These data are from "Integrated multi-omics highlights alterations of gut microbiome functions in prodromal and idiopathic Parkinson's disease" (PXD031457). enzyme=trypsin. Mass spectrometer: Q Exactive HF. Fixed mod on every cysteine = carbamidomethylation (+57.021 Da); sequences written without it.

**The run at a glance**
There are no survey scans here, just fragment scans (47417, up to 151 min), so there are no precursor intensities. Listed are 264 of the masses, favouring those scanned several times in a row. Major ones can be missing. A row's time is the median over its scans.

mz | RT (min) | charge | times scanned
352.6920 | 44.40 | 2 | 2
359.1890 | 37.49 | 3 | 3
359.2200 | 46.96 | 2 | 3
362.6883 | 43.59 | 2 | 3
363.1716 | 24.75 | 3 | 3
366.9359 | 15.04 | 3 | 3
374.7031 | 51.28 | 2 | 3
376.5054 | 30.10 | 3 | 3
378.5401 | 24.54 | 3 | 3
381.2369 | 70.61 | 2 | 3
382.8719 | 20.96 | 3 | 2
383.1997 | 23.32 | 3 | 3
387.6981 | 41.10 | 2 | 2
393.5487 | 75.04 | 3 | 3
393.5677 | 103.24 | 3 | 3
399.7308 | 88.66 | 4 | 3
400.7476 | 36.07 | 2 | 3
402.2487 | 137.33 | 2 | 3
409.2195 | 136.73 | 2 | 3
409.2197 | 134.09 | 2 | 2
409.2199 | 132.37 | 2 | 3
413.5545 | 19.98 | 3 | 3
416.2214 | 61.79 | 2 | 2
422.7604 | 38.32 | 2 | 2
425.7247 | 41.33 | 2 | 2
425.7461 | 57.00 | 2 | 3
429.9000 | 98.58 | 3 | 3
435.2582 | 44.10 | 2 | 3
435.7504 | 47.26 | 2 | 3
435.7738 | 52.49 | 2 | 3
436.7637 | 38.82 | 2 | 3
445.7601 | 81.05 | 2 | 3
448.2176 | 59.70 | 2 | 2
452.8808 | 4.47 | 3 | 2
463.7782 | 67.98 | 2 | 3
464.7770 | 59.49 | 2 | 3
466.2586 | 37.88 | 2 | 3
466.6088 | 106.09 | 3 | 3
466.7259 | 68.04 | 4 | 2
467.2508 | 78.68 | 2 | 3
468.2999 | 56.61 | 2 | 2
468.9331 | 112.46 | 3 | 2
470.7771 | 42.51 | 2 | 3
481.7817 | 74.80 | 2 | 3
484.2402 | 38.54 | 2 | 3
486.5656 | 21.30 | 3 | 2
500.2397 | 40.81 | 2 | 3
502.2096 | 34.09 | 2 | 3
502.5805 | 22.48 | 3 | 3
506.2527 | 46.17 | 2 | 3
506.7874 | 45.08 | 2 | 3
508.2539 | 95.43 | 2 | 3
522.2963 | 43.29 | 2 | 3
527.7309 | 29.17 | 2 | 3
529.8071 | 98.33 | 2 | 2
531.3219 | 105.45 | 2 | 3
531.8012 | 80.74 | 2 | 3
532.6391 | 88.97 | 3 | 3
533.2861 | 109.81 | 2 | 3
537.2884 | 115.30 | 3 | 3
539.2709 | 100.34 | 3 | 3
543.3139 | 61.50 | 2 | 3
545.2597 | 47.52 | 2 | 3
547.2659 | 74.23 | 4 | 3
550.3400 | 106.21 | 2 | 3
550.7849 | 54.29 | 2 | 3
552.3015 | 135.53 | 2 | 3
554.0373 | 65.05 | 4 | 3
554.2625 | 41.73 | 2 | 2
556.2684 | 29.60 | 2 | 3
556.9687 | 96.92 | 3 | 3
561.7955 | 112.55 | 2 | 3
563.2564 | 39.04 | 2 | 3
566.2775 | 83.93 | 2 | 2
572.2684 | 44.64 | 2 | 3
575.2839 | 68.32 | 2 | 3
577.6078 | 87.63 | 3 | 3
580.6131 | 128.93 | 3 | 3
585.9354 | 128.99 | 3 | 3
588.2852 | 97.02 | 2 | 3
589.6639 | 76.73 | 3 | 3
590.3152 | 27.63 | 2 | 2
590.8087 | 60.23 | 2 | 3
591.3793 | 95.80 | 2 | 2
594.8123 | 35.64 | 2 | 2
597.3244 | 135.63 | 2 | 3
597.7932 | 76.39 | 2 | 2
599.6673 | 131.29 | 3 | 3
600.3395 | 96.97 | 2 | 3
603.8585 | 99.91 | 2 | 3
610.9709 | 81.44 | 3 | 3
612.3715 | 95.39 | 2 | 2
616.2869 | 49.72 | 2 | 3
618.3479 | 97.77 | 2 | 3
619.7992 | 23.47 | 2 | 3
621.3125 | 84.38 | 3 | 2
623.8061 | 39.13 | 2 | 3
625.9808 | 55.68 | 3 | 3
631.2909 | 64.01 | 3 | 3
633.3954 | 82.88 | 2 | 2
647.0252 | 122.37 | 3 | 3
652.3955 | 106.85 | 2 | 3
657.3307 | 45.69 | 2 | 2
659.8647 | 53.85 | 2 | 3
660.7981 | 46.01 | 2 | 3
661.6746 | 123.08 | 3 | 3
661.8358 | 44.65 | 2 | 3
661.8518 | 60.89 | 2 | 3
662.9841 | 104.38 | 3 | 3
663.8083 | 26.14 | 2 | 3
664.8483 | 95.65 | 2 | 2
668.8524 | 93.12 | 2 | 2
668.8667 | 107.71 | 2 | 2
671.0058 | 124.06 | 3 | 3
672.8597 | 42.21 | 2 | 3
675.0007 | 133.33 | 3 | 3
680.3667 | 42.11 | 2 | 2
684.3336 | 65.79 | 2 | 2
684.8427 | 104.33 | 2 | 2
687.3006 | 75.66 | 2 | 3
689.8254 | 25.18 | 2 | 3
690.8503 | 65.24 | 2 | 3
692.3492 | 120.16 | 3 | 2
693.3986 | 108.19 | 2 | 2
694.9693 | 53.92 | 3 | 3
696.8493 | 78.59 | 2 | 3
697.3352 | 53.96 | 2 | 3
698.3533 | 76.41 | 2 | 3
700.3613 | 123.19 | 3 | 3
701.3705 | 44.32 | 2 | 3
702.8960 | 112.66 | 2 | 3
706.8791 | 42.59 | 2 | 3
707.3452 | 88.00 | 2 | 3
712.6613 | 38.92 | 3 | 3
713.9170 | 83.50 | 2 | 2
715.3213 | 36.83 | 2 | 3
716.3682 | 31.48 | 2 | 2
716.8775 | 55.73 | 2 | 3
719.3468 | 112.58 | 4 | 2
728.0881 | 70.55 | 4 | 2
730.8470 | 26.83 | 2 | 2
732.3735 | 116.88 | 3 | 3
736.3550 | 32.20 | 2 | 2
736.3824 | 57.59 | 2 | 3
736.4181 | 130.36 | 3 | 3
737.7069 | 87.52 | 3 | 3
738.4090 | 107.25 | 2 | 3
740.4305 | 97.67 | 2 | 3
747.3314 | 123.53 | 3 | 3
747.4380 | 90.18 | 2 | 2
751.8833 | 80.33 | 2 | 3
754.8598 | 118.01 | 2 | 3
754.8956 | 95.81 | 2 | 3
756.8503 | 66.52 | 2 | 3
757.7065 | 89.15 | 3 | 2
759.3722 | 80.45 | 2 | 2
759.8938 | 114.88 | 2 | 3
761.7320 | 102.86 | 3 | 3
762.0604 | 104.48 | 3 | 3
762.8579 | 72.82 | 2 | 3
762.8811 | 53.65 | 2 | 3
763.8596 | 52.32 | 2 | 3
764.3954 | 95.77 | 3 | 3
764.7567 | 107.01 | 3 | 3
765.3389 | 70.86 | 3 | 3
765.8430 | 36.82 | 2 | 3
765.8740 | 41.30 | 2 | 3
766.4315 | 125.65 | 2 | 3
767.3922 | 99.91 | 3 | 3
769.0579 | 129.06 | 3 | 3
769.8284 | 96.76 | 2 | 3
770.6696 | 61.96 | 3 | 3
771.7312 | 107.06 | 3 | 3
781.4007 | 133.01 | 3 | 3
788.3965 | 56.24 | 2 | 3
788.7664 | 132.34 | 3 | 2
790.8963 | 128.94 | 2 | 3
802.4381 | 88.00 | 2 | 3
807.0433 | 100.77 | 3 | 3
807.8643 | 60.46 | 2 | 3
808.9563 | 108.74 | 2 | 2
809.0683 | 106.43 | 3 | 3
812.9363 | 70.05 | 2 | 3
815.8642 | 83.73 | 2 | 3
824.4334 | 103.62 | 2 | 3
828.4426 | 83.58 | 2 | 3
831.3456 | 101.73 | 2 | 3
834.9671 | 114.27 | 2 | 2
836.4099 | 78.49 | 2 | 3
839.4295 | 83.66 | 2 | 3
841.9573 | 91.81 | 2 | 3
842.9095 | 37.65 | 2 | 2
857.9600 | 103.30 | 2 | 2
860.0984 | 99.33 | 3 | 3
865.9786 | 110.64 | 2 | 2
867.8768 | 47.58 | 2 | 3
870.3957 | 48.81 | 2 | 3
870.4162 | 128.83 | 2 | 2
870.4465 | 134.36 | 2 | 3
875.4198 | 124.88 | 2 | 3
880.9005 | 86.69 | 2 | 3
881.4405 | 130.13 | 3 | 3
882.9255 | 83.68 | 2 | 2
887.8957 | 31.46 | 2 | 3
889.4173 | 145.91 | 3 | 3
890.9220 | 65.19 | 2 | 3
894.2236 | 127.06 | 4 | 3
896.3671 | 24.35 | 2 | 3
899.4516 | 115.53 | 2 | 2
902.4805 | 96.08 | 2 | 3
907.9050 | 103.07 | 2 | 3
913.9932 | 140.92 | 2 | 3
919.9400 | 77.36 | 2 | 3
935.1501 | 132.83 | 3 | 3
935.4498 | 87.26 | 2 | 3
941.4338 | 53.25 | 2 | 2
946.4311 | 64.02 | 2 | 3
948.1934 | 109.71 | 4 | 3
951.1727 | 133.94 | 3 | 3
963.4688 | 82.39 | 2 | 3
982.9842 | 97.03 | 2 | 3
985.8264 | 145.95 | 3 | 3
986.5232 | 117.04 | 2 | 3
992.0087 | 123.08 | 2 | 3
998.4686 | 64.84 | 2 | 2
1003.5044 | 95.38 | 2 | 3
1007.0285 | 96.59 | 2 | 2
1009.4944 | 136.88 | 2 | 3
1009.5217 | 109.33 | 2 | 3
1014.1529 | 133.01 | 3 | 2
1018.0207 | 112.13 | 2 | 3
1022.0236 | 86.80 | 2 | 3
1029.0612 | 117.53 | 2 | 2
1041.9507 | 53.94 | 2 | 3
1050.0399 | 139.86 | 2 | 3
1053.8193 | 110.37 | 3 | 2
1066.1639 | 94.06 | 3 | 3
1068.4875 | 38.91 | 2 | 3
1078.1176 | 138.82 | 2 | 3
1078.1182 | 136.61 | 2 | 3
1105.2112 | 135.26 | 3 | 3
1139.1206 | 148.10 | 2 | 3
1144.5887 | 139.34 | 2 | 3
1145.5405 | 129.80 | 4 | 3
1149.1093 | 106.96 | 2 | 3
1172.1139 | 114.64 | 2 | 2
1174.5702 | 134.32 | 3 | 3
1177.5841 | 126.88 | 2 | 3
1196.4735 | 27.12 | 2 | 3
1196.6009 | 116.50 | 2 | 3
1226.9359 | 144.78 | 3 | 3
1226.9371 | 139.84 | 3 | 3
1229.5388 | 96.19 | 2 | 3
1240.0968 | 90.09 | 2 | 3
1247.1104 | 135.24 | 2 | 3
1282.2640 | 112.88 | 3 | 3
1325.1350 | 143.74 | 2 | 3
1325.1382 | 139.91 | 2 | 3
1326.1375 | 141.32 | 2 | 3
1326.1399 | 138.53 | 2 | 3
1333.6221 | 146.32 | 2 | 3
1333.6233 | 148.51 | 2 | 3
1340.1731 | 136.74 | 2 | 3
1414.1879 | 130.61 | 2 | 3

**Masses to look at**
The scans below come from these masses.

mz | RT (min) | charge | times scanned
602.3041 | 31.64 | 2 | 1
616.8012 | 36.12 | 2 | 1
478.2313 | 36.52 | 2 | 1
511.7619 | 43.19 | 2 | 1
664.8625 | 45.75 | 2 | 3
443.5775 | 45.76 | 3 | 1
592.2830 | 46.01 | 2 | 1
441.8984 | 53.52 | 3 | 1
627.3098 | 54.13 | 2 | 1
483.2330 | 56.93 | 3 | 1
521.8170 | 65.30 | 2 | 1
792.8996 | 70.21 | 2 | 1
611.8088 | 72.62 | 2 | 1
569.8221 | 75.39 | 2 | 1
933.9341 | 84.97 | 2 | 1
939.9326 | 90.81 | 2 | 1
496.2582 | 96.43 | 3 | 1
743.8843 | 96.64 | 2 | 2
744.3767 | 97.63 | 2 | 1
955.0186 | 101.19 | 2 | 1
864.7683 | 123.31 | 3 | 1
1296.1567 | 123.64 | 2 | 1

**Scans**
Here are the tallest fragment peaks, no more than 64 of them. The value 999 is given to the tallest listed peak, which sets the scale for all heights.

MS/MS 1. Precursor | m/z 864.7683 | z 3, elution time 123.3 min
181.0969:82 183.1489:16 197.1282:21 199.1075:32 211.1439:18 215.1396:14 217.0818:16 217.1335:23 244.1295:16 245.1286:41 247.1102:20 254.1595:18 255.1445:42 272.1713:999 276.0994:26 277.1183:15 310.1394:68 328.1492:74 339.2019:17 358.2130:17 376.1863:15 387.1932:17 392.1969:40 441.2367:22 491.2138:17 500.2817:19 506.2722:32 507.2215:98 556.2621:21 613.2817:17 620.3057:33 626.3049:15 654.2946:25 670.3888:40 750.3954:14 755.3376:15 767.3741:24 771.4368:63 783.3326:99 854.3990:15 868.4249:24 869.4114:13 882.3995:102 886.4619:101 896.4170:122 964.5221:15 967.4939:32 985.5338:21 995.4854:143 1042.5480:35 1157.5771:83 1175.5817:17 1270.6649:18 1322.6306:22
Peak assignments:
181.0969,internal PT-H2O
183.1489,a2
197.1282,internal VP
199.1075,internal PT
211.1439,b2
217.0818,internal DT
217.1335,internal PF-CO
245.1286,internal PF
254.1595,y2-H2O
255.1445,y2-NH3
272.1713,y2
277.1183,internal FE
310.1394,internal PTE-H2O
328.1492,internal PTE
358.2130,b3
376.1863,internal FEV
387.1932,y3
392.1969,internal PFF
441.2367,internal PTEL
491.2138,internal DFEV
500.2817,y4
507.2215,internal PFFD
556.2621,internal PTELN[Deamidated]
613.2817,internal PTELN[Deamidated]G
620.3057,b5
654.2946,internal PFFDF
670.3888,y6
767.3741,b6
771.4368,y7
783.3326,internal PFFDFE
868.4249,a7
886.4619,y8
896.4170,b7
967.4939,a8
985.5338,y9
995.4854,b8
1042.5480,y10
1157.5771,y11
1175.5817,b10-H2O
1270.6649,y12
1322.6306,b11
Top hit: IPFFDFEVPTELN[Deamidated]GVDTGILDPR
Chance of being right: 90%

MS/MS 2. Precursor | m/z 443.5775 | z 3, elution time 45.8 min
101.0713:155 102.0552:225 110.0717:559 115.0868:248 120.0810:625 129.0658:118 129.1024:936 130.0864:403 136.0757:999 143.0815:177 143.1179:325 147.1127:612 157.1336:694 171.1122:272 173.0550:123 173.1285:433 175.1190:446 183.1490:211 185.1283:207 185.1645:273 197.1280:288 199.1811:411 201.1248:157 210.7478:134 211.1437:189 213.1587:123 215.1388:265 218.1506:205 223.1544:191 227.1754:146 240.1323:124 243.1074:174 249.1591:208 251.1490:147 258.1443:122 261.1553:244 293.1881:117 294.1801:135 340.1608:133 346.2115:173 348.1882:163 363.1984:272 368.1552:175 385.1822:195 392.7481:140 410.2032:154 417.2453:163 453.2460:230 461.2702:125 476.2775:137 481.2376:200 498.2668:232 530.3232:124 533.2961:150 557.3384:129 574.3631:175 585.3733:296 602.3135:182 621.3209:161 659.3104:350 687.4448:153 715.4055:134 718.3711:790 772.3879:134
Peak assignments:
115.0868,a2
129.1024,y1-H2O
130.0864,y1-NH3
143.0815,b2
147.1127,y1
201.1248,y2-NH3
218.1506,y2
243.1074,internal AGN
346.2115,y4
368.1552,b5-NH3
385.1822,b5
481.2376,b6-NH3
498.2668,b6
621.3209,y7
718.3711,y8
Top hit: AAAGNIIPSSTGAAK
Chance of being right: 99%

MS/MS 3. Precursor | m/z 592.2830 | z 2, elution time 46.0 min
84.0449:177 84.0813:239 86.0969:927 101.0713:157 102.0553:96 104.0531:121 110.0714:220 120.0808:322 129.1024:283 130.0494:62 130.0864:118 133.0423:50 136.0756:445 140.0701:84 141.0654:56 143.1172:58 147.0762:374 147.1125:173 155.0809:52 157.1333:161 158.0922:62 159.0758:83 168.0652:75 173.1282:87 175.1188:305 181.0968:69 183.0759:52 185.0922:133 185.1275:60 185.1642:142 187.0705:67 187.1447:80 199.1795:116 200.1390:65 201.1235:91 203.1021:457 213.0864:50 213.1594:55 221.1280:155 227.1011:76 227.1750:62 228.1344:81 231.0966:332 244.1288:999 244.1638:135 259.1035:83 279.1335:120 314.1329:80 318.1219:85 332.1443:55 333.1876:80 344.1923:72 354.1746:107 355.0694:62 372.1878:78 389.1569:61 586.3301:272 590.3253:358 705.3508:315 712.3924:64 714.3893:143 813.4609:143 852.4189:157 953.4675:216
Peak assignments:
84.0449,imm(E-H2O)
86.0969,imm(L/I)
102.0553,imm(E)
120.0808,imm(F)
158.0922,y1-NH3
175.1188,y1
203.1021,a2
213.0864,b2-H2O
231.0966,b2
314.1329,b3-H2O
332.1443,b3
333.1876,y3
590.3253,y6
705.3508,y7
852.4189,y8
953.4675,y9
Top hit: TETFDGSISAR
Chance of being right: 99%

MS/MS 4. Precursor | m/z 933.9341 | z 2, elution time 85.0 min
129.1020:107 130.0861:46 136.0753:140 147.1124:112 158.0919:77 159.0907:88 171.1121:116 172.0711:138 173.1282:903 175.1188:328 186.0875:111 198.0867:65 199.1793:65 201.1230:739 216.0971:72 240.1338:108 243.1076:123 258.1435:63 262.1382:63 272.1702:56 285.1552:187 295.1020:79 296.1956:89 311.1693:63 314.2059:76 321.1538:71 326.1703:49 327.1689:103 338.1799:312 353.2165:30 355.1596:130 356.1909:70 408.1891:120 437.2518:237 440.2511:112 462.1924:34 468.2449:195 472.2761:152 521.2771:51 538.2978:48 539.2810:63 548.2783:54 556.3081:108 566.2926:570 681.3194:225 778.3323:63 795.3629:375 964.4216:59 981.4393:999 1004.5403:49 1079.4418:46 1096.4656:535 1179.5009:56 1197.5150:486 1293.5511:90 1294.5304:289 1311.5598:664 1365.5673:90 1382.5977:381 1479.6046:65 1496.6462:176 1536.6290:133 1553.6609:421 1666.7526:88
Peak assignments:
136.0753,imm(Y)
158.0919,y1-NH3
159.0907,imm(W)
171.1121,internal LG
172.0711,internal GN
173.1282,a2
175.1188,y1
186.0875,internal NA
198.0867,internal NT-H2O
201.1230,b2
216.0971,internal NT
243.1076,internal GNA
285.1552,internal LGN
296.1956,b3-H2O
314.2059,b3
321.1538,y2-NH3
338.1799,y2
353.2165,b4-H2O
356.1909,internal LGNA
437.2518,y3
468.2449,b5-NH3
538.2978,b6-H2O
539.2810,b6-NH3
548.2783,y4-H2O
556.3081,b6
566.2926,y4
681.3194,y5
778.3323,y6-NH3
795.3629,y6
964.4216,y7-NH3
981.4393,y7
1079.4418,y8-NH3
1096.4656,y8
1179.5009,y9-H2O
1197.5150,y9
1293.5511,y10-H2O
1294.5304,y10-NH3
1311.5598,y10
1365.5673,y11-NH3
1382.5977,y11
1479.6046,y12-NH3
1496.6462,y12
1536.6290,y13-NH3
1553.6609,y13
1666.7526,y14
Top hit: SLLGNANTDWNDEVYR
Chance of being right: 99%

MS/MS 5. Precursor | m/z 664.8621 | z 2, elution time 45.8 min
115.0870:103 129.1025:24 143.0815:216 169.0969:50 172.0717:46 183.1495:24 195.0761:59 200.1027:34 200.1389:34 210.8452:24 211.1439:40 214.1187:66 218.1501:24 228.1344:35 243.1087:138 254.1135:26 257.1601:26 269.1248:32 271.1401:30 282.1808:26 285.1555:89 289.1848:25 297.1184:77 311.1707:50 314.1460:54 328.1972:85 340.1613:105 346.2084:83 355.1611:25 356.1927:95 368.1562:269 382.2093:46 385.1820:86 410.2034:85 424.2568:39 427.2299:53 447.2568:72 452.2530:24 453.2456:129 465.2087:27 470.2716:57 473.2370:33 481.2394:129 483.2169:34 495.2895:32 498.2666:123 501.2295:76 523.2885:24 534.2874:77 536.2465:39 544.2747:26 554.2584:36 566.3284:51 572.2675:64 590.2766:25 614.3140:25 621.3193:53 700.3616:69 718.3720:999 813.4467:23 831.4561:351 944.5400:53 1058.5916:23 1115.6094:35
The same neutral mass as scan 2, in a different charge state and at about the same time. Recurring here: that scan's b2, b5, b6, y2, y4, y7 and y8.
Peak assignments:
115.0870,a2
129.1025,y1-H2O
143.0815,b2
172.0717,internal GN
183.1495,internal IP-CO
200.1027,internal AAG
200.1389,y2-H2O
211.1439,internal IP
214.1187,b3
218.1501,y2
228.1344,internal NI
243.1087,internal AGN
271.1401,b4
285.1555,internal GNI
289.1848,y3
314.1460,internal AAGN
328.1972,y4-H2O
346.2084,y4
356.1927,internal AGNI
368.1562,b5-NH3
385.1820,b5
447.2568,y5
470.2716,a6
481.2394,b6-NH3
498.2666,b6
501.2295,internal PSSTGA
534.2874,y6
621.3193,y7
700.3616,y8-H2O
718.3720,y8
813.4467,y9-H2O
831.4561,y9
944.5400,y10
1058.5916,y11
1115.6094,y12
Top hit: AAAGNIIPSSTGAAK
Chance of being right: 99%

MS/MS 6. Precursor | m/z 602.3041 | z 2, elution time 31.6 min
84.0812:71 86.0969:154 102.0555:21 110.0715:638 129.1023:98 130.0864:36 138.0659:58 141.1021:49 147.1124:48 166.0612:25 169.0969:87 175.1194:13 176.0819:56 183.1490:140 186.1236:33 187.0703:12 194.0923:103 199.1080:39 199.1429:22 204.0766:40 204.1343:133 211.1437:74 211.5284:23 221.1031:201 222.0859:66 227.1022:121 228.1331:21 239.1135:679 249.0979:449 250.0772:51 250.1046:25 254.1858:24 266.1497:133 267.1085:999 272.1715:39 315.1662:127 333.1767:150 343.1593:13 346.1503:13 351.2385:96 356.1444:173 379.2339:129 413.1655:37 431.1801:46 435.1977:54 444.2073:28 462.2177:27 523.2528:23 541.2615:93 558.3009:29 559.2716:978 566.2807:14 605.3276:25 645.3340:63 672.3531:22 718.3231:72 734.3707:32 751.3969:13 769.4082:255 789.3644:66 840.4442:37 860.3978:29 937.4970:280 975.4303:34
Peak assignments:
84.0812,imm(K-NH3)
86.0969,imm(L/I)
102.0555,imm(E)
110.0715,imm(H)
129.1023,y1-H2O
130.0864,y1-NH3
141.1021,internal PA-CO
147.1124,y1
169.0969,internal PA
183.1490,internal PI-CO
186.1236,y2-H2O
187.0703,internal EG
199.1080,internal EP-CO
204.1343,y2
211.1437,internal PI
227.1022,internal EP
239.1135,a2
249.0979,b2-H2O
266.1497,internal PAP
267.1085,b2
315.1662,y3-H2O
333.1767,y3
346.1503,b3-H2O
356.1444,internal PEE
379.2339,internal PAPI
413.1655,internal PEEG
435.1977,b4
444.2073,y4-H2O
462.2177,y4
541.2615,y5-H2O
559.2716,y5
566.2807,internal PIPEE
605.3276,internal PAPIPE
645.3340,b6
672.3531,y6
751.3969,y7-H2O
769.4082,y7
840.4442,y8
937.4970,y9
Top hit: HEPAPIPEEGK
Chance of being right: 99%

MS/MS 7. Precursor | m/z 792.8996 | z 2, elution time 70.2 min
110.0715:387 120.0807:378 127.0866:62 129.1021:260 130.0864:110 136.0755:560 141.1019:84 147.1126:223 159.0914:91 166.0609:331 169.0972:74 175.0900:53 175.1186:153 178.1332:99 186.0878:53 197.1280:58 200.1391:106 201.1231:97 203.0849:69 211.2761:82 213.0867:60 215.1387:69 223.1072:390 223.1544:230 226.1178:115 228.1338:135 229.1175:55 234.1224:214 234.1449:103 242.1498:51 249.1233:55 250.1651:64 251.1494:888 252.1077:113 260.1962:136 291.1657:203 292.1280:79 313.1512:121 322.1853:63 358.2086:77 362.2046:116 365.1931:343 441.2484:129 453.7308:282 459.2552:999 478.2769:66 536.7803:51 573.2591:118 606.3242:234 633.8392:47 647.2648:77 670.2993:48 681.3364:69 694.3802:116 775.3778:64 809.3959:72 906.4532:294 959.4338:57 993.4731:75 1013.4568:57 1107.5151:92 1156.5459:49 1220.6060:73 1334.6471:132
Peak assignments:
110.0715,imm(H)
120.0807,imm(F)
129.1021,y1-H2O
130.0864,y1-NH3
141.1019,internal PA-CO
147.1126,y1
159.0914,imm(W)
169.0972,internal PA
200.1391,internal NL-CO
223.1544,a2
226.1178,internal PAG
228.1338,internal NL
234.1449,y2
251.1494,b2
252.1077,internal HN
291.1657,y3
313.1512,internal PAGS
362.2046,y4
365.1931,b3
441.2484,y5-H2O
453.7308,y8^2
459.2552,y5
478.2769,b4
606.3242,y6
775.3778,b7-H2O
906.4532,y8
993.4731,y9
1107.5151,y10
1220.6060,y11
1334.6471,y12
Top hit: LHNLNSNWFPAGSK
Chance of being right: 99%

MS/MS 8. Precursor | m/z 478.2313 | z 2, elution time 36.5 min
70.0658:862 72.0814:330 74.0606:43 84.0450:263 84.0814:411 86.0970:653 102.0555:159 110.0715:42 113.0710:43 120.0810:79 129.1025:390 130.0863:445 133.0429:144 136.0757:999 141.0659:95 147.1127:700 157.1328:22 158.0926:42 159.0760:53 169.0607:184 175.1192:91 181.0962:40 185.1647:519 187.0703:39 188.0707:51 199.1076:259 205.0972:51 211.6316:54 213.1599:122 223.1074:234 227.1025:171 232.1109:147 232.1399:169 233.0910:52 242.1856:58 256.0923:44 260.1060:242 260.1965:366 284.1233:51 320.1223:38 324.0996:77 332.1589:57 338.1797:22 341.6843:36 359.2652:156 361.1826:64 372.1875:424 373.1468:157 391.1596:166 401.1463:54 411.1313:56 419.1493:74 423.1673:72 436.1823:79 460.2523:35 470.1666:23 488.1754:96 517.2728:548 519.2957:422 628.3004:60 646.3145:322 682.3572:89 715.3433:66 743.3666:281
Peak assignments:
72.0814,imm(V)
84.0450,imm(E-H2O)
84.0814,imm(K-NH3)
86.0970,imm(L/I)
102.0555,a1
129.1025,y1-H2O
130.0863,y1-NH3
133.0429,imm(C(cam))
136.0757,imm(Y)
147.1127,y1
159.0760,a2
169.0607,b2-H2O
187.0703,b2
242.1856,y2-H2O
256.0923,b3-H2O
260.1965,y2
341.6843,y5^2
359.2652,y3
411.1313,internal SYC
423.1673,internal YCV
519.2957,y4
682.3572,y5
Top hit: EGSYCVIK
Chance of being right: 99%

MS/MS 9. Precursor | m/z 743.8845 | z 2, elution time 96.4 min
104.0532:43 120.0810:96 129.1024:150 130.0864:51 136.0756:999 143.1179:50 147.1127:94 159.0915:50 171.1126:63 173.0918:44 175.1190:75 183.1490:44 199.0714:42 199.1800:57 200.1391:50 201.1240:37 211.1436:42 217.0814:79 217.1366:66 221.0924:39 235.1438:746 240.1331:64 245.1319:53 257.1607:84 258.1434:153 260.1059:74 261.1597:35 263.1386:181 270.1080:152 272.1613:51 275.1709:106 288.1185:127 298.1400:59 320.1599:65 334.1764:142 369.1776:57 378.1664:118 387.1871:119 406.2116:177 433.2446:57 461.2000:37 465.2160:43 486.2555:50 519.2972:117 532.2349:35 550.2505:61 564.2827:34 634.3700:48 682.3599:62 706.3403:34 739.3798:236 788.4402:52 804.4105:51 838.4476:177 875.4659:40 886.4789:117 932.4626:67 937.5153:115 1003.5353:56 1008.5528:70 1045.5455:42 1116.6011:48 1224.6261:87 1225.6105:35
Peak assignments:
104.0532,imm(M)
129.1024,y1-H2O
130.0864,y1-NH3
136.0756,imm(Y)
143.1179,internal AV-CO
147.1127,y1
171.1126,internal AV
173.0918,internal TA
199.0714,internal DT-H2O
217.0814,internal DT
217.1366,internal LM-CO
221.0924,internal GY
235.1438,a2
245.1319,internal LM
257.1607,y2-H2O
258.1434,y2-NH3
260.1059,internal MQ
263.1386,b2
270.1080,internal DTA-H2O
272.1613,internal TAV
275.1709,y2
288.1185,internal DTA
320.1599,internal VGY
334.1764,internal GYL
378.1664,b3
387.1871,internal VDTA
406.2116,y3
433.2446,internal VGYL
461.2000,b4-H2O
465.2160,internal GYLM
519.2972,y4
532.2349,b5-H2O
550.2505,b5
682.3599,y5
739.3798,y6
838.4476,y7
937.5153,y8
1008.5528,y9
1224.6261,y11
Top hit: YVDTAVVGYLMQK
Chance of being right: 99%

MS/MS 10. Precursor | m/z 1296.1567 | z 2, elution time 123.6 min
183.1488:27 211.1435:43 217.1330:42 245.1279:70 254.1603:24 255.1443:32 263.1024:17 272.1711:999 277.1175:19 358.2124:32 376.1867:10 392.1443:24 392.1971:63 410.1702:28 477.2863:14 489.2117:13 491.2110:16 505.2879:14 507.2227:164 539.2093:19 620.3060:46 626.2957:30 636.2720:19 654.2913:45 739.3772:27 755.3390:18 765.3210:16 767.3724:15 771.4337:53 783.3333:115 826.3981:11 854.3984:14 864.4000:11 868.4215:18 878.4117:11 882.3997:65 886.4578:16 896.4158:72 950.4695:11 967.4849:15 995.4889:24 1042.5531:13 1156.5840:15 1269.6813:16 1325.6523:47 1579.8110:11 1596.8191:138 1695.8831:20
Against scan 1, the neutral mass is about 0.98 Da lighter. Shared peaks include scan 1's b5, b6, b7, b8, y2, y7, y8 and y10. Shifted by that mass: that scan's y11 to 1156.5840, y12 to 1269.6813.
Peak assignments:
183.1488,a2
211.1435,b2
217.1330,internal PF-CO
245.1279,internal PF
254.1603,y2-H2O
255.1443,y2-NH3
263.1024,internal FD
272.1711,y2
277.1175,internal FE
358.2124,b3
376.1867,internal FEV
392.1443,internal DFE
392.1971,internal PFF
410.1702,internal FFD
491.2110,internal DFEV
507.2227,internal PFFD
539.2093,internal FDFE
620.3060,b5
654.2913,internal PFFDF
739.3772,a6
767.3724,b6
771.4337,y7
783.3333,internal PFFDFE
868.4215,a7
878.4117,b7-H2O
886.4578,y8
896.4158,b7
967.4849,a8
995.4889,b8
1042.5531,y10
1156.5840,y11
1269.6813,y12
1579.8110,y15-NH3
1596.8191,y15
1695.8831,y16
Top hit: IPFFDFEVPTELNGVDTGILDPR
Chance of being right: 99%

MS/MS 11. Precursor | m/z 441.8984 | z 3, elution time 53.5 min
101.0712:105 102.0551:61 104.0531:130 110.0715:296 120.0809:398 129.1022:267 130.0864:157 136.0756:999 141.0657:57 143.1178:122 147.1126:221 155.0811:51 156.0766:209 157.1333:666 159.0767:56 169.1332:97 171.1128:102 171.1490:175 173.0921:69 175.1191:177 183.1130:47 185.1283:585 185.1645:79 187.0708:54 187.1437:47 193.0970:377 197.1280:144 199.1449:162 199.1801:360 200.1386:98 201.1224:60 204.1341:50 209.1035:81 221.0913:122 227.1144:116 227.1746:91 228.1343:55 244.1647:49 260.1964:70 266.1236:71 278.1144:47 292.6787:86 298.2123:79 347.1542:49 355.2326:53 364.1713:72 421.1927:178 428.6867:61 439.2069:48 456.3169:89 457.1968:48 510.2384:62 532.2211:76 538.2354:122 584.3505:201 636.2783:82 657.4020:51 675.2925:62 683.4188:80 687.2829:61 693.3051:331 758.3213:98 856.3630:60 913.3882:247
Peak assignments:
101.0712,imm(Q)
110.0715,imm(H)
136.0756,imm(Y)
143.1178,internal IG-CO
156.0766,y1
157.1333,a2
171.1128,internal IG
185.1283,b2
193.0970,internal GY-CO
199.1801,internal II-CO
209.1035,y2-H2O
221.0913,internal GY
227.1144,y2
227.1746,internal II
266.1236,internal GHA
278.1144,internal GYG
298.2123,b3
347.1542,y7^2
355.2326,internal AIIG
364.1713,y3
421.1927,y4
428.6867,y8^2
457.1968,y9^2
532.2211,y5-NH3
636.2783,y6
675.2925,y7-H2O
693.3051,y7
856.3630,y8
913.3882,y9
Top hit: IAIIGYGSQGHAH
Chance of being right: 99%

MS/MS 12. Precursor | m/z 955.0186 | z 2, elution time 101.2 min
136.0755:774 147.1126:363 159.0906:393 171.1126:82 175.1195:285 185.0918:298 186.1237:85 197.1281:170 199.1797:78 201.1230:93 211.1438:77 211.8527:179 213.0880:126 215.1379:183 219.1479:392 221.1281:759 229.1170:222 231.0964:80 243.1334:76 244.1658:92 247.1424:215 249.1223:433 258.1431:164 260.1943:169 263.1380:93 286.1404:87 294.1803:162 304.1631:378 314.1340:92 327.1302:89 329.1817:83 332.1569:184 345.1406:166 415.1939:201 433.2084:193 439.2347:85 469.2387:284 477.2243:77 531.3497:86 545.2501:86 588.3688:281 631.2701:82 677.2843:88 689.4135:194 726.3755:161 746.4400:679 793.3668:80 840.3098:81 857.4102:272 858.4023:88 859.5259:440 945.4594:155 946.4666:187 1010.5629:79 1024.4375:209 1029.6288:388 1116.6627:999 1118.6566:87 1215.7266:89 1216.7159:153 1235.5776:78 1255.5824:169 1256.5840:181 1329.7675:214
Peak assignments:
147.1126,y1
171.1126,internal GI
197.1281,internal TI-H2O
213.0880,internal TE-H2O
215.1379,internal TI
221.1281,a2
231.0964,internal TE
249.1223,b2
258.1431,internal SGI
260.1943,y2
327.1302,internal TEN-H2O
329.1817,internal IGTG
332.1569,b3-H2O
345.1406,internal TEN
433.2084,b4-H2O
531.3497,y5
588.3688,y6
677.2843,b6-NH3
689.4135,y7
746.4400,y8
793.3668,b7
859.5259,y9
1029.6288,y11
1116.6627,y12
1215.7266,y13
1329.7675,y14
Top hit: TFTTENVSGIIGTGGTILK
Chance of being right: 99%

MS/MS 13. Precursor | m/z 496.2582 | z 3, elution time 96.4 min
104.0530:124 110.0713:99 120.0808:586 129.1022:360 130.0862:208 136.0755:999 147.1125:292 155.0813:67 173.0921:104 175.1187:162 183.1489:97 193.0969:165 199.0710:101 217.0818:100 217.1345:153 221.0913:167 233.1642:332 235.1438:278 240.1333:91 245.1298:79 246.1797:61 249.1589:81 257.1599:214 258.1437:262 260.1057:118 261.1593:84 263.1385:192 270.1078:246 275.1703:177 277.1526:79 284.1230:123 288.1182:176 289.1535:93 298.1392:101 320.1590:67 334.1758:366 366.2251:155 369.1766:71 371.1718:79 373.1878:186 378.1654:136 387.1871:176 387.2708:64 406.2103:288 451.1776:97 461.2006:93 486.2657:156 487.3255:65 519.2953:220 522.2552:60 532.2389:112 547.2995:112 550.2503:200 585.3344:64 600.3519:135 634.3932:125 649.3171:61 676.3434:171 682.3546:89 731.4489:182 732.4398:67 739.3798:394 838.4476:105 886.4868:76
Same neutral mass as scan 9, in a different charge state and at about the same time. The peaks in common include scan 9's b5, y1, y2, y3, y4, y5, y6 and y7.
Peak assignments:
104.0530,imm(M)
129.1022,y1-H2O
130.0862,y1-NH3
136.0755,imm(Y)
147.1125,y1
155.0813,internal TA-H2O
173.0921,internal TA
193.0969,internal GY-CO
199.0710,internal DT-H2O
217.0818,internal DT
221.0913,internal GY
235.1438,a2
245.1298,b2-H2O
249.1589,internal YL-CO
257.1599,y2-H2O
258.1437,y2-NH3
260.1057,internal MQ
263.1385,b2
270.1078,internal DTA-H2O
275.1703,y2
277.1526,internal YL
288.1182,internal DTA
320.1590,internal VGY
334.1758,internal GYL
373.1878,internal LMQ
378.1654,b3
387.1871,internal VDTA
406.2103,y3
461.2006,b4-H2O
519.2953,y4
522.2552,a5
532.2389,b5-H2O
550.2503,b5
649.3171,b6
682.3546,y5
739.3798,y6
838.4476,y7
Top hit: YVDTAVVGYLMQK
Chance of being right: 99%
Probable second peptide in the scan: KLNMLPIECIVR (3+), giving y1 175.1187, y3 387.2708, y4 547.2995, b5 600.3519, y5 676.3434

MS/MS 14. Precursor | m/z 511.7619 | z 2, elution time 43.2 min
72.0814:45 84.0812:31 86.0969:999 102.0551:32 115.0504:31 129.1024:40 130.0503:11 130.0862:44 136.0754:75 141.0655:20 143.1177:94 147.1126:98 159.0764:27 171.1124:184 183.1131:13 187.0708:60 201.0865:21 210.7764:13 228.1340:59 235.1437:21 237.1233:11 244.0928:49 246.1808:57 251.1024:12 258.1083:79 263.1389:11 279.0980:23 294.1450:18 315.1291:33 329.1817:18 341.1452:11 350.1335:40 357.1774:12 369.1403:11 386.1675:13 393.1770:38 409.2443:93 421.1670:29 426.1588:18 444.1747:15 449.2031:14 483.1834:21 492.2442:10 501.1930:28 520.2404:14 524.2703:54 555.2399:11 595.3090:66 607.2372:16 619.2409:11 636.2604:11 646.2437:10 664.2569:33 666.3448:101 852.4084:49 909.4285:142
Peak assignments:
72.0814,imm(V)
84.0812,imm(K-NH3)
86.0969,imm(L/I)
102.0551,imm(E)
115.0504,internal GG
129.1024,y1-H2O
130.0862,y1-NH3
136.0754,imm(Y)
143.1177,a2
147.1126,y1
159.0764,internal GE-CO
171.1124,b2
187.0708,internal GE
201.0865,internal EA
228.1340,b3
235.1437,internal YV-CO
244.0928,internal GGE
246.1808,y2
251.1024,internal DY-CO
258.1083,internal GEA
263.1389,internal YV
279.0980,internal DY
315.1291,internal GGEA
329.1817,a4
350.1335,internal ADY
357.1774,b4
409.2443,y3
449.2031,internal ADYV
524.2703,y4
595.3090,y5
666.3448,y6
852.4084,y8
909.4285,y9
Top hit: LGGEAADYVK
Chance of being right: 99%

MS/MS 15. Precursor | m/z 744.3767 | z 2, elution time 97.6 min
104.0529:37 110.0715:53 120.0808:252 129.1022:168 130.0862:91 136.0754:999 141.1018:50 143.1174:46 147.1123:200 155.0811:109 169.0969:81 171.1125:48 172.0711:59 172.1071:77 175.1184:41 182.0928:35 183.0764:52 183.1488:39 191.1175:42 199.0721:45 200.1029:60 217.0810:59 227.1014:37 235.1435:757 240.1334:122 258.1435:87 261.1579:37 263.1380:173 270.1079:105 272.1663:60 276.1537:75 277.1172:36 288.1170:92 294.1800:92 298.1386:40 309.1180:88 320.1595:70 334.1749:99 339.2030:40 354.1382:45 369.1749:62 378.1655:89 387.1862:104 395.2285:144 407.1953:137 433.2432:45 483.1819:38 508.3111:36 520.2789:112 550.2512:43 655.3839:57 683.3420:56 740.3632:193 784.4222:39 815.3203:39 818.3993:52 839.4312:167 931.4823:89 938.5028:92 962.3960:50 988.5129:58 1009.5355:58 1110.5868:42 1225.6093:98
Relative to scan 9, the neutral mass is about 0.98 Da heavier. The peaks in common include scan 9's b2, b3, b5 and y1. Shifted by that mass: scan 9's y2 to 276.1537, y3 to 407.1953, y4 to 520.2789, y5 to 683.3420, y6 to 740.3632.
Peak assignments:
104.0529,imm(M)
129.1022,y1-H2O
130.0862,y1-NH3
136.0754,imm(Y)
143.1174,internal AV-CO
147.1123,y1
171.1125,internal AV
199.0721,internal DT-H2O
217.0810,internal DT
235.1435,a2
258.1435,y2-H2O
263.1380,b2
270.1079,internal DTA-H2O
276.1537,y2
288.1170,internal DTA
320.1595,internal VGY
334.1749,internal GYL
378.1655,b3
387.1862,internal VDTA
407.1953,y3
433.2432,internal VGYL
520.2789,y4
550.2512,b5
683.3420,y5
740.3632,y6
839.4312,y7
938.5028,y8
1009.5355,y9
1110.5868,y10
1225.6093,y11
Top hit: YVDTAVVGYLMQ[Deamidated]K
Chance of being right: 99%

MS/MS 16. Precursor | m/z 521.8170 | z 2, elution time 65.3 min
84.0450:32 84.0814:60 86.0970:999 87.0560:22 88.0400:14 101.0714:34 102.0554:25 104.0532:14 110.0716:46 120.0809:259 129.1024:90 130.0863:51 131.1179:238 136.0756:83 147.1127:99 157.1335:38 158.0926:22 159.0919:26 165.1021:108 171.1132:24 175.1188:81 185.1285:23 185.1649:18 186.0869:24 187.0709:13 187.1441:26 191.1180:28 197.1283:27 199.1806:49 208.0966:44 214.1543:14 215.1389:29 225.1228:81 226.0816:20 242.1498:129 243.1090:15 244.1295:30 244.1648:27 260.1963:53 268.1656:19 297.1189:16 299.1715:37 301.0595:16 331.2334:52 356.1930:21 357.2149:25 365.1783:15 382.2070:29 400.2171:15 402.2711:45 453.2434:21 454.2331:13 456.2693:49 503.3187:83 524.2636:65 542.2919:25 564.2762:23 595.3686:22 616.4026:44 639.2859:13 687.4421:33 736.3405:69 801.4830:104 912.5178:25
Peak assignments:
84.0450,imm(Q-NH3)
84.0814,imm(K-NH3)
86.0970,imm(L/I)
87.0560,imm(N)
101.0714,imm(Q)
129.1024,y1-H2O
130.0863,y1-NH3
147.1127,y1
157.1335,internal AL-CO
158.0926,internal NA-CO
185.1285,internal AL
186.0869,internal NA
187.1441,internal LT-CO
197.1283,internal LT-H2O
214.1543,a2
215.1389,internal LT
225.1228,b2-NH3
242.1498,b2
243.1090,internal QN
244.1295,internal TAA
260.1963,y2
299.1715,internal NAL
331.2334,y3
356.1930,b3
357.2149,internal ALTA
400.2171,internal NALT
402.2711,y4
456.2693,y9-H2O^2
503.3187,y5
616.4026,y6
687.4421,y7
801.4830,y8
912.5178,y9-NH3
Top hit: LQNALTAALK
Chance of being right: 99%

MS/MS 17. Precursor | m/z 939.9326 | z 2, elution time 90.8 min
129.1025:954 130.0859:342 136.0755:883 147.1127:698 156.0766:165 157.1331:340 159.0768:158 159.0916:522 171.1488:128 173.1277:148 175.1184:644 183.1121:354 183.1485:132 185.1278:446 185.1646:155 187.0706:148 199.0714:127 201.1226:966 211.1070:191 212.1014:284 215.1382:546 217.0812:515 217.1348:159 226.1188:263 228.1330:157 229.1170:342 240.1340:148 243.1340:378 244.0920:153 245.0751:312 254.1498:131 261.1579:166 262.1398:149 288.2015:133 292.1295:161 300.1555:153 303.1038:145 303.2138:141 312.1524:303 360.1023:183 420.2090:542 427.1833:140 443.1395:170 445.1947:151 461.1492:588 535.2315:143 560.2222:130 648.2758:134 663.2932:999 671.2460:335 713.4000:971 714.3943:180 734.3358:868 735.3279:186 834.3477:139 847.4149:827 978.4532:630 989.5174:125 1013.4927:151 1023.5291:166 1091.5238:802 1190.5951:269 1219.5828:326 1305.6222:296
Peak assignments:
129.1025,y1-H2O
130.0859,y1-NH3
147.1127,y1
157.1331,internal LA-CO
159.0768,internal SA
185.1278,internal LA
187.0706,internal AD
199.0714,internal TD-H2O
201.1226,a2
211.1070,b2-H2O
217.0812,internal TD
229.1170,b2
244.0920,internal GAD
245.0751,internal DE
262.1398,y2
312.1524,b3-H2O
360.1023,internal DED
420.2090,y4
427.1833,b4-H2O
445.1947,b4
461.1492,internal TDED
535.2315,y5
663.2932,y7
671.2460,b6-H2O
734.3358,y8
847.4149,y9
978.4532,y10
1091.5238,y11
1190.5951,y12
1305.6222,y13
Top hit: EVTDEDVLMLAGADSADK
Chance of being right: 99%

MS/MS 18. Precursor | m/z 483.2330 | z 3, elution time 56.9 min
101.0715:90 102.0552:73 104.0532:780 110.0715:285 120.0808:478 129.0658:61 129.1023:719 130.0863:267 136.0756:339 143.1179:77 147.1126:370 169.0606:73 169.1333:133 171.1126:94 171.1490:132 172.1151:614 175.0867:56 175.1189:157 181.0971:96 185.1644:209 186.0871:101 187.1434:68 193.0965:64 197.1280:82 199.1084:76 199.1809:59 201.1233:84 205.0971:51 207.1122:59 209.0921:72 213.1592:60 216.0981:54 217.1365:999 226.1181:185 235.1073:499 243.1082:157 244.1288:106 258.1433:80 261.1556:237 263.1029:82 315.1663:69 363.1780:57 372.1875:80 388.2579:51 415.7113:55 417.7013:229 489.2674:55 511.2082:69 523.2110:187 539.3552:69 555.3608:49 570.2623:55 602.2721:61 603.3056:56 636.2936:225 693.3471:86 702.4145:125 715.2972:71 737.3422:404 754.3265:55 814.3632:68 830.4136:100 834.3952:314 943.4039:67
Peak assignments:
101.0715,imm(Q)
102.0552,imm(E)
104.0532,imm(M)
110.0715,imm(H)
120.0808,imm(F)
129.1023,y1-H2O
130.0863,y1-NH3
147.1126,y1
217.1365,a2
243.1082,internal GQG
244.1288,y2-NH3
261.1556,y2
372.1875,y3-H2O
415.7113,y7^2
489.2674,y4
830.4136,y7
Top hit: MIGQGMHGFVENK
Chance of being right: 99%

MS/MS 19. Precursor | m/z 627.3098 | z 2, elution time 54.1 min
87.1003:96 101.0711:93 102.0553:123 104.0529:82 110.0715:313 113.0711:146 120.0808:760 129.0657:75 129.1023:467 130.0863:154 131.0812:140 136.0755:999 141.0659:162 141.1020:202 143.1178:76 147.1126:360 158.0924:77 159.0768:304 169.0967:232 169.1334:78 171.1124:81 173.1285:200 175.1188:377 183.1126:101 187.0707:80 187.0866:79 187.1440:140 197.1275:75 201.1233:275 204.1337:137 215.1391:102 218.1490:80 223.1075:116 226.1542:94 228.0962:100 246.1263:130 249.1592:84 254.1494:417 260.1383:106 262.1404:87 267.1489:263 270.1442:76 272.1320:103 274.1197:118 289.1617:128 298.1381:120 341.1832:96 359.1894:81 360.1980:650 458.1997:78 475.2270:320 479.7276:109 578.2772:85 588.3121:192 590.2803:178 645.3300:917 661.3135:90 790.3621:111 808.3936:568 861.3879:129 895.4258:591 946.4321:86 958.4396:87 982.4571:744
Peak assignments:
131.0812,a2
136.0755,imm(Y)
141.0659,b2-H2O
143.1178,internal GL-CO
158.0924,y1-NH3
159.0768,b2
171.1124,internal GL
173.1285,internal LS-CO
175.1188,y1
183.1126,internal LS-H2O
187.0707,internal DA
187.1440,internal TL-CO
197.1275,internal TL-H2O
201.1233,internal LS
215.1391,internal TL
254.1494,b3-H2O
272.1320,y2-NH3
289.1617,y2
341.1832,b4-H2O
359.1894,b4
360.1980,y3
458.1997,y4-NH3
475.2270,y4
588.3121,y5
590.2803,y11-NH3^2
645.3300,y6
808.3936,y7
895.4258,y8
982.4571,y9
Top hit: GTLSSYGLDANR
Chance of being right: 99%

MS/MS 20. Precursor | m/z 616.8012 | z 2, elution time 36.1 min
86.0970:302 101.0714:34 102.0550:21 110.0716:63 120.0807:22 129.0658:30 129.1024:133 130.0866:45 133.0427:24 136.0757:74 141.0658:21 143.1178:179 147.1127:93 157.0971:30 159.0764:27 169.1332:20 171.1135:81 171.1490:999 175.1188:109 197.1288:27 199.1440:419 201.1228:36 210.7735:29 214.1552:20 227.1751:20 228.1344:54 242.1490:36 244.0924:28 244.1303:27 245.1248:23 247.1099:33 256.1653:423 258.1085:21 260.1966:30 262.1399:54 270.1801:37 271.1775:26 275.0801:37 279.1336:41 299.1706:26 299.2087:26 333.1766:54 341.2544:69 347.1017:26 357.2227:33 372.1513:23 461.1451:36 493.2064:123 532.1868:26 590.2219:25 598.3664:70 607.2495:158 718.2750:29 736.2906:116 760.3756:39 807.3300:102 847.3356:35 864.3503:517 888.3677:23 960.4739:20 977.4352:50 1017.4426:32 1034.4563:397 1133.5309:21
Peak assignments:
86.0970,imm(L/I)
101.0714,internal GA-CO
102.0550,imm(E)
129.0658,internal GA
129.1024,y1-H2O
130.0866,y1-NH3
133.0427,imm(C(cam))
143.1178,internal GL-CO
147.1127,y1
157.0971,internal VG
171.1135,internal GL
171.1490,a2
199.1440,b2
228.1344,internal GLG
242.1490,internal LGA
244.0924,internal EN
244.1303,y2-H2O
256.1653,b3
258.1085,internal GAE
262.1399,y2
270.1801,internal VGL
275.0801,internal NC
299.1706,internal GLGA
333.1766,y3
347.1017,internal CAD
372.1513,internal GAEN
461.1451,internal NCAD
493.2064,y4
590.2219,y5-NH3
607.2495,y5
718.2750,y6-H2O
736.2906,y6
807.3300,y7
864.3503,y8
977.4352,y9
1034.4563,y10
1133.5309,y11
Top hit: VVGLGAENCADK
Chance of being right: 99%

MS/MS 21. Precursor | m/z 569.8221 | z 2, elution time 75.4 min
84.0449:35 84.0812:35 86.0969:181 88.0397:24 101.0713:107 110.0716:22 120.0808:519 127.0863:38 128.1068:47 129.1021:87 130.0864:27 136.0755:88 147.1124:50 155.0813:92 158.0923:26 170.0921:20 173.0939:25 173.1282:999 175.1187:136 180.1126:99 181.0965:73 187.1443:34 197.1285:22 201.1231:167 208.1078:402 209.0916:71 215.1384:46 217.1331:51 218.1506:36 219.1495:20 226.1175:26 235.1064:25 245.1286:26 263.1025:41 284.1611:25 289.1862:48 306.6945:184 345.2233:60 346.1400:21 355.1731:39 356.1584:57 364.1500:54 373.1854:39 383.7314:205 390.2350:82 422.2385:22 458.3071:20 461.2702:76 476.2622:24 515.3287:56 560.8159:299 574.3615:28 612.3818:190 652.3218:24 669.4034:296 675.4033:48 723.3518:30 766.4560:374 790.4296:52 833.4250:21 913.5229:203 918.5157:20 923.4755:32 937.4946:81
Peak assignments:
84.0449,imm(Q-NH3)
86.0969,imm(L/I)
101.0713,a1
120.0808,imm(F)
127.0863,internal PG-CO
155.0813,internal PG
158.0923,y1-NH3
175.1187,y1
208.1078,b2-H2O
209.0916,b2-NH3
217.1331,internal PF-CO
226.1175,b2
245.1286,internal PF
306.6945,y6^2
345.2233,y3
355.1731,b3-H2O
356.1584,b3-NH3
373.1854,b3
383.7314,y8^2
422.2385,internal PGPGL
458.3071,y4
515.3287,y5
560.8159,precursor-H2O^2
612.3818,y6
669.4034,y7
766.4560,y8
833.4250,b9-H2O
913.5229,y9
Top hit: QPFPGPGLGIR
Chance of being right: 85%
Other possibilities: QPFPGPGLAVR (prob. 5%)

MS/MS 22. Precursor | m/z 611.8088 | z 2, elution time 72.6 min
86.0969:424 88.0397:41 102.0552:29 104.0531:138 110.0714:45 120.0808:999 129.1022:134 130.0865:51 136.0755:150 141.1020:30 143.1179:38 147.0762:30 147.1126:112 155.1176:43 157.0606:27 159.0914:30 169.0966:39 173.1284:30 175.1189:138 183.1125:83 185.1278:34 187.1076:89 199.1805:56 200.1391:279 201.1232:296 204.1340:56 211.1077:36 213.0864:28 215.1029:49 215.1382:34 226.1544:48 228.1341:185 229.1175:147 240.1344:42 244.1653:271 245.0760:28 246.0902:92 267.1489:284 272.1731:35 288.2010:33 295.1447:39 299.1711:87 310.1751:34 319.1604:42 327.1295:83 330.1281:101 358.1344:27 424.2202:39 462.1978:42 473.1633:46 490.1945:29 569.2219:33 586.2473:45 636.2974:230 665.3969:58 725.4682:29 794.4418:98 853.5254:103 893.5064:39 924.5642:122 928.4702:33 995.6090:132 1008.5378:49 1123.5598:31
Peak assignments: none
Top hit: no peptide assigned

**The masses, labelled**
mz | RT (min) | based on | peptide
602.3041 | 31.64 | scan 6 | HEPAPIPEEGK
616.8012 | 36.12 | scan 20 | VVGLGAENCADK
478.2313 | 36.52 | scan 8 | EGSYCVIK
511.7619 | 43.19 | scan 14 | LGGEAADYVK
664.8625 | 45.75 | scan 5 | AAAGNIIPSSTGAAK
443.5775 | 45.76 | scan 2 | AAAGNIIPSSTGAAK
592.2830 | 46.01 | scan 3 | TETFDGSISAR
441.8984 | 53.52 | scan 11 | IAIIGYGSQGHAH
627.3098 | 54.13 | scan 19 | GTLSSYGLDANR
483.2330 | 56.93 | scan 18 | MIGQGMHGFVENK
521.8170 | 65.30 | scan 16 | LQNALTAALK
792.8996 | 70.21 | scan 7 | LHNLNSNWFPAGSK
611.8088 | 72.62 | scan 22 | unlabelled
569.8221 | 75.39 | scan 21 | QPFPGPGLGIR
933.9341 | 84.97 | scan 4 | SLLGNANTDWNDEVYR
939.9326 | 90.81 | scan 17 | EVTDEDVLMLAGADSADK
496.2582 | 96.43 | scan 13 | YVDTAVVGYLMQK
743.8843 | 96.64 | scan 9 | YVDTAVVGYLMQK
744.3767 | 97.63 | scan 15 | YVDTAVVGYLMQ[Deamidated]K
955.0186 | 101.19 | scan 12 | TFTTENVSGIIGTGGTILK
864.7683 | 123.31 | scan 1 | IPFFDFEVPTELN[Deamidated]GVDTGILDPR
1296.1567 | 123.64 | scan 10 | IPFFDFEVPTELNGVDTGILDPR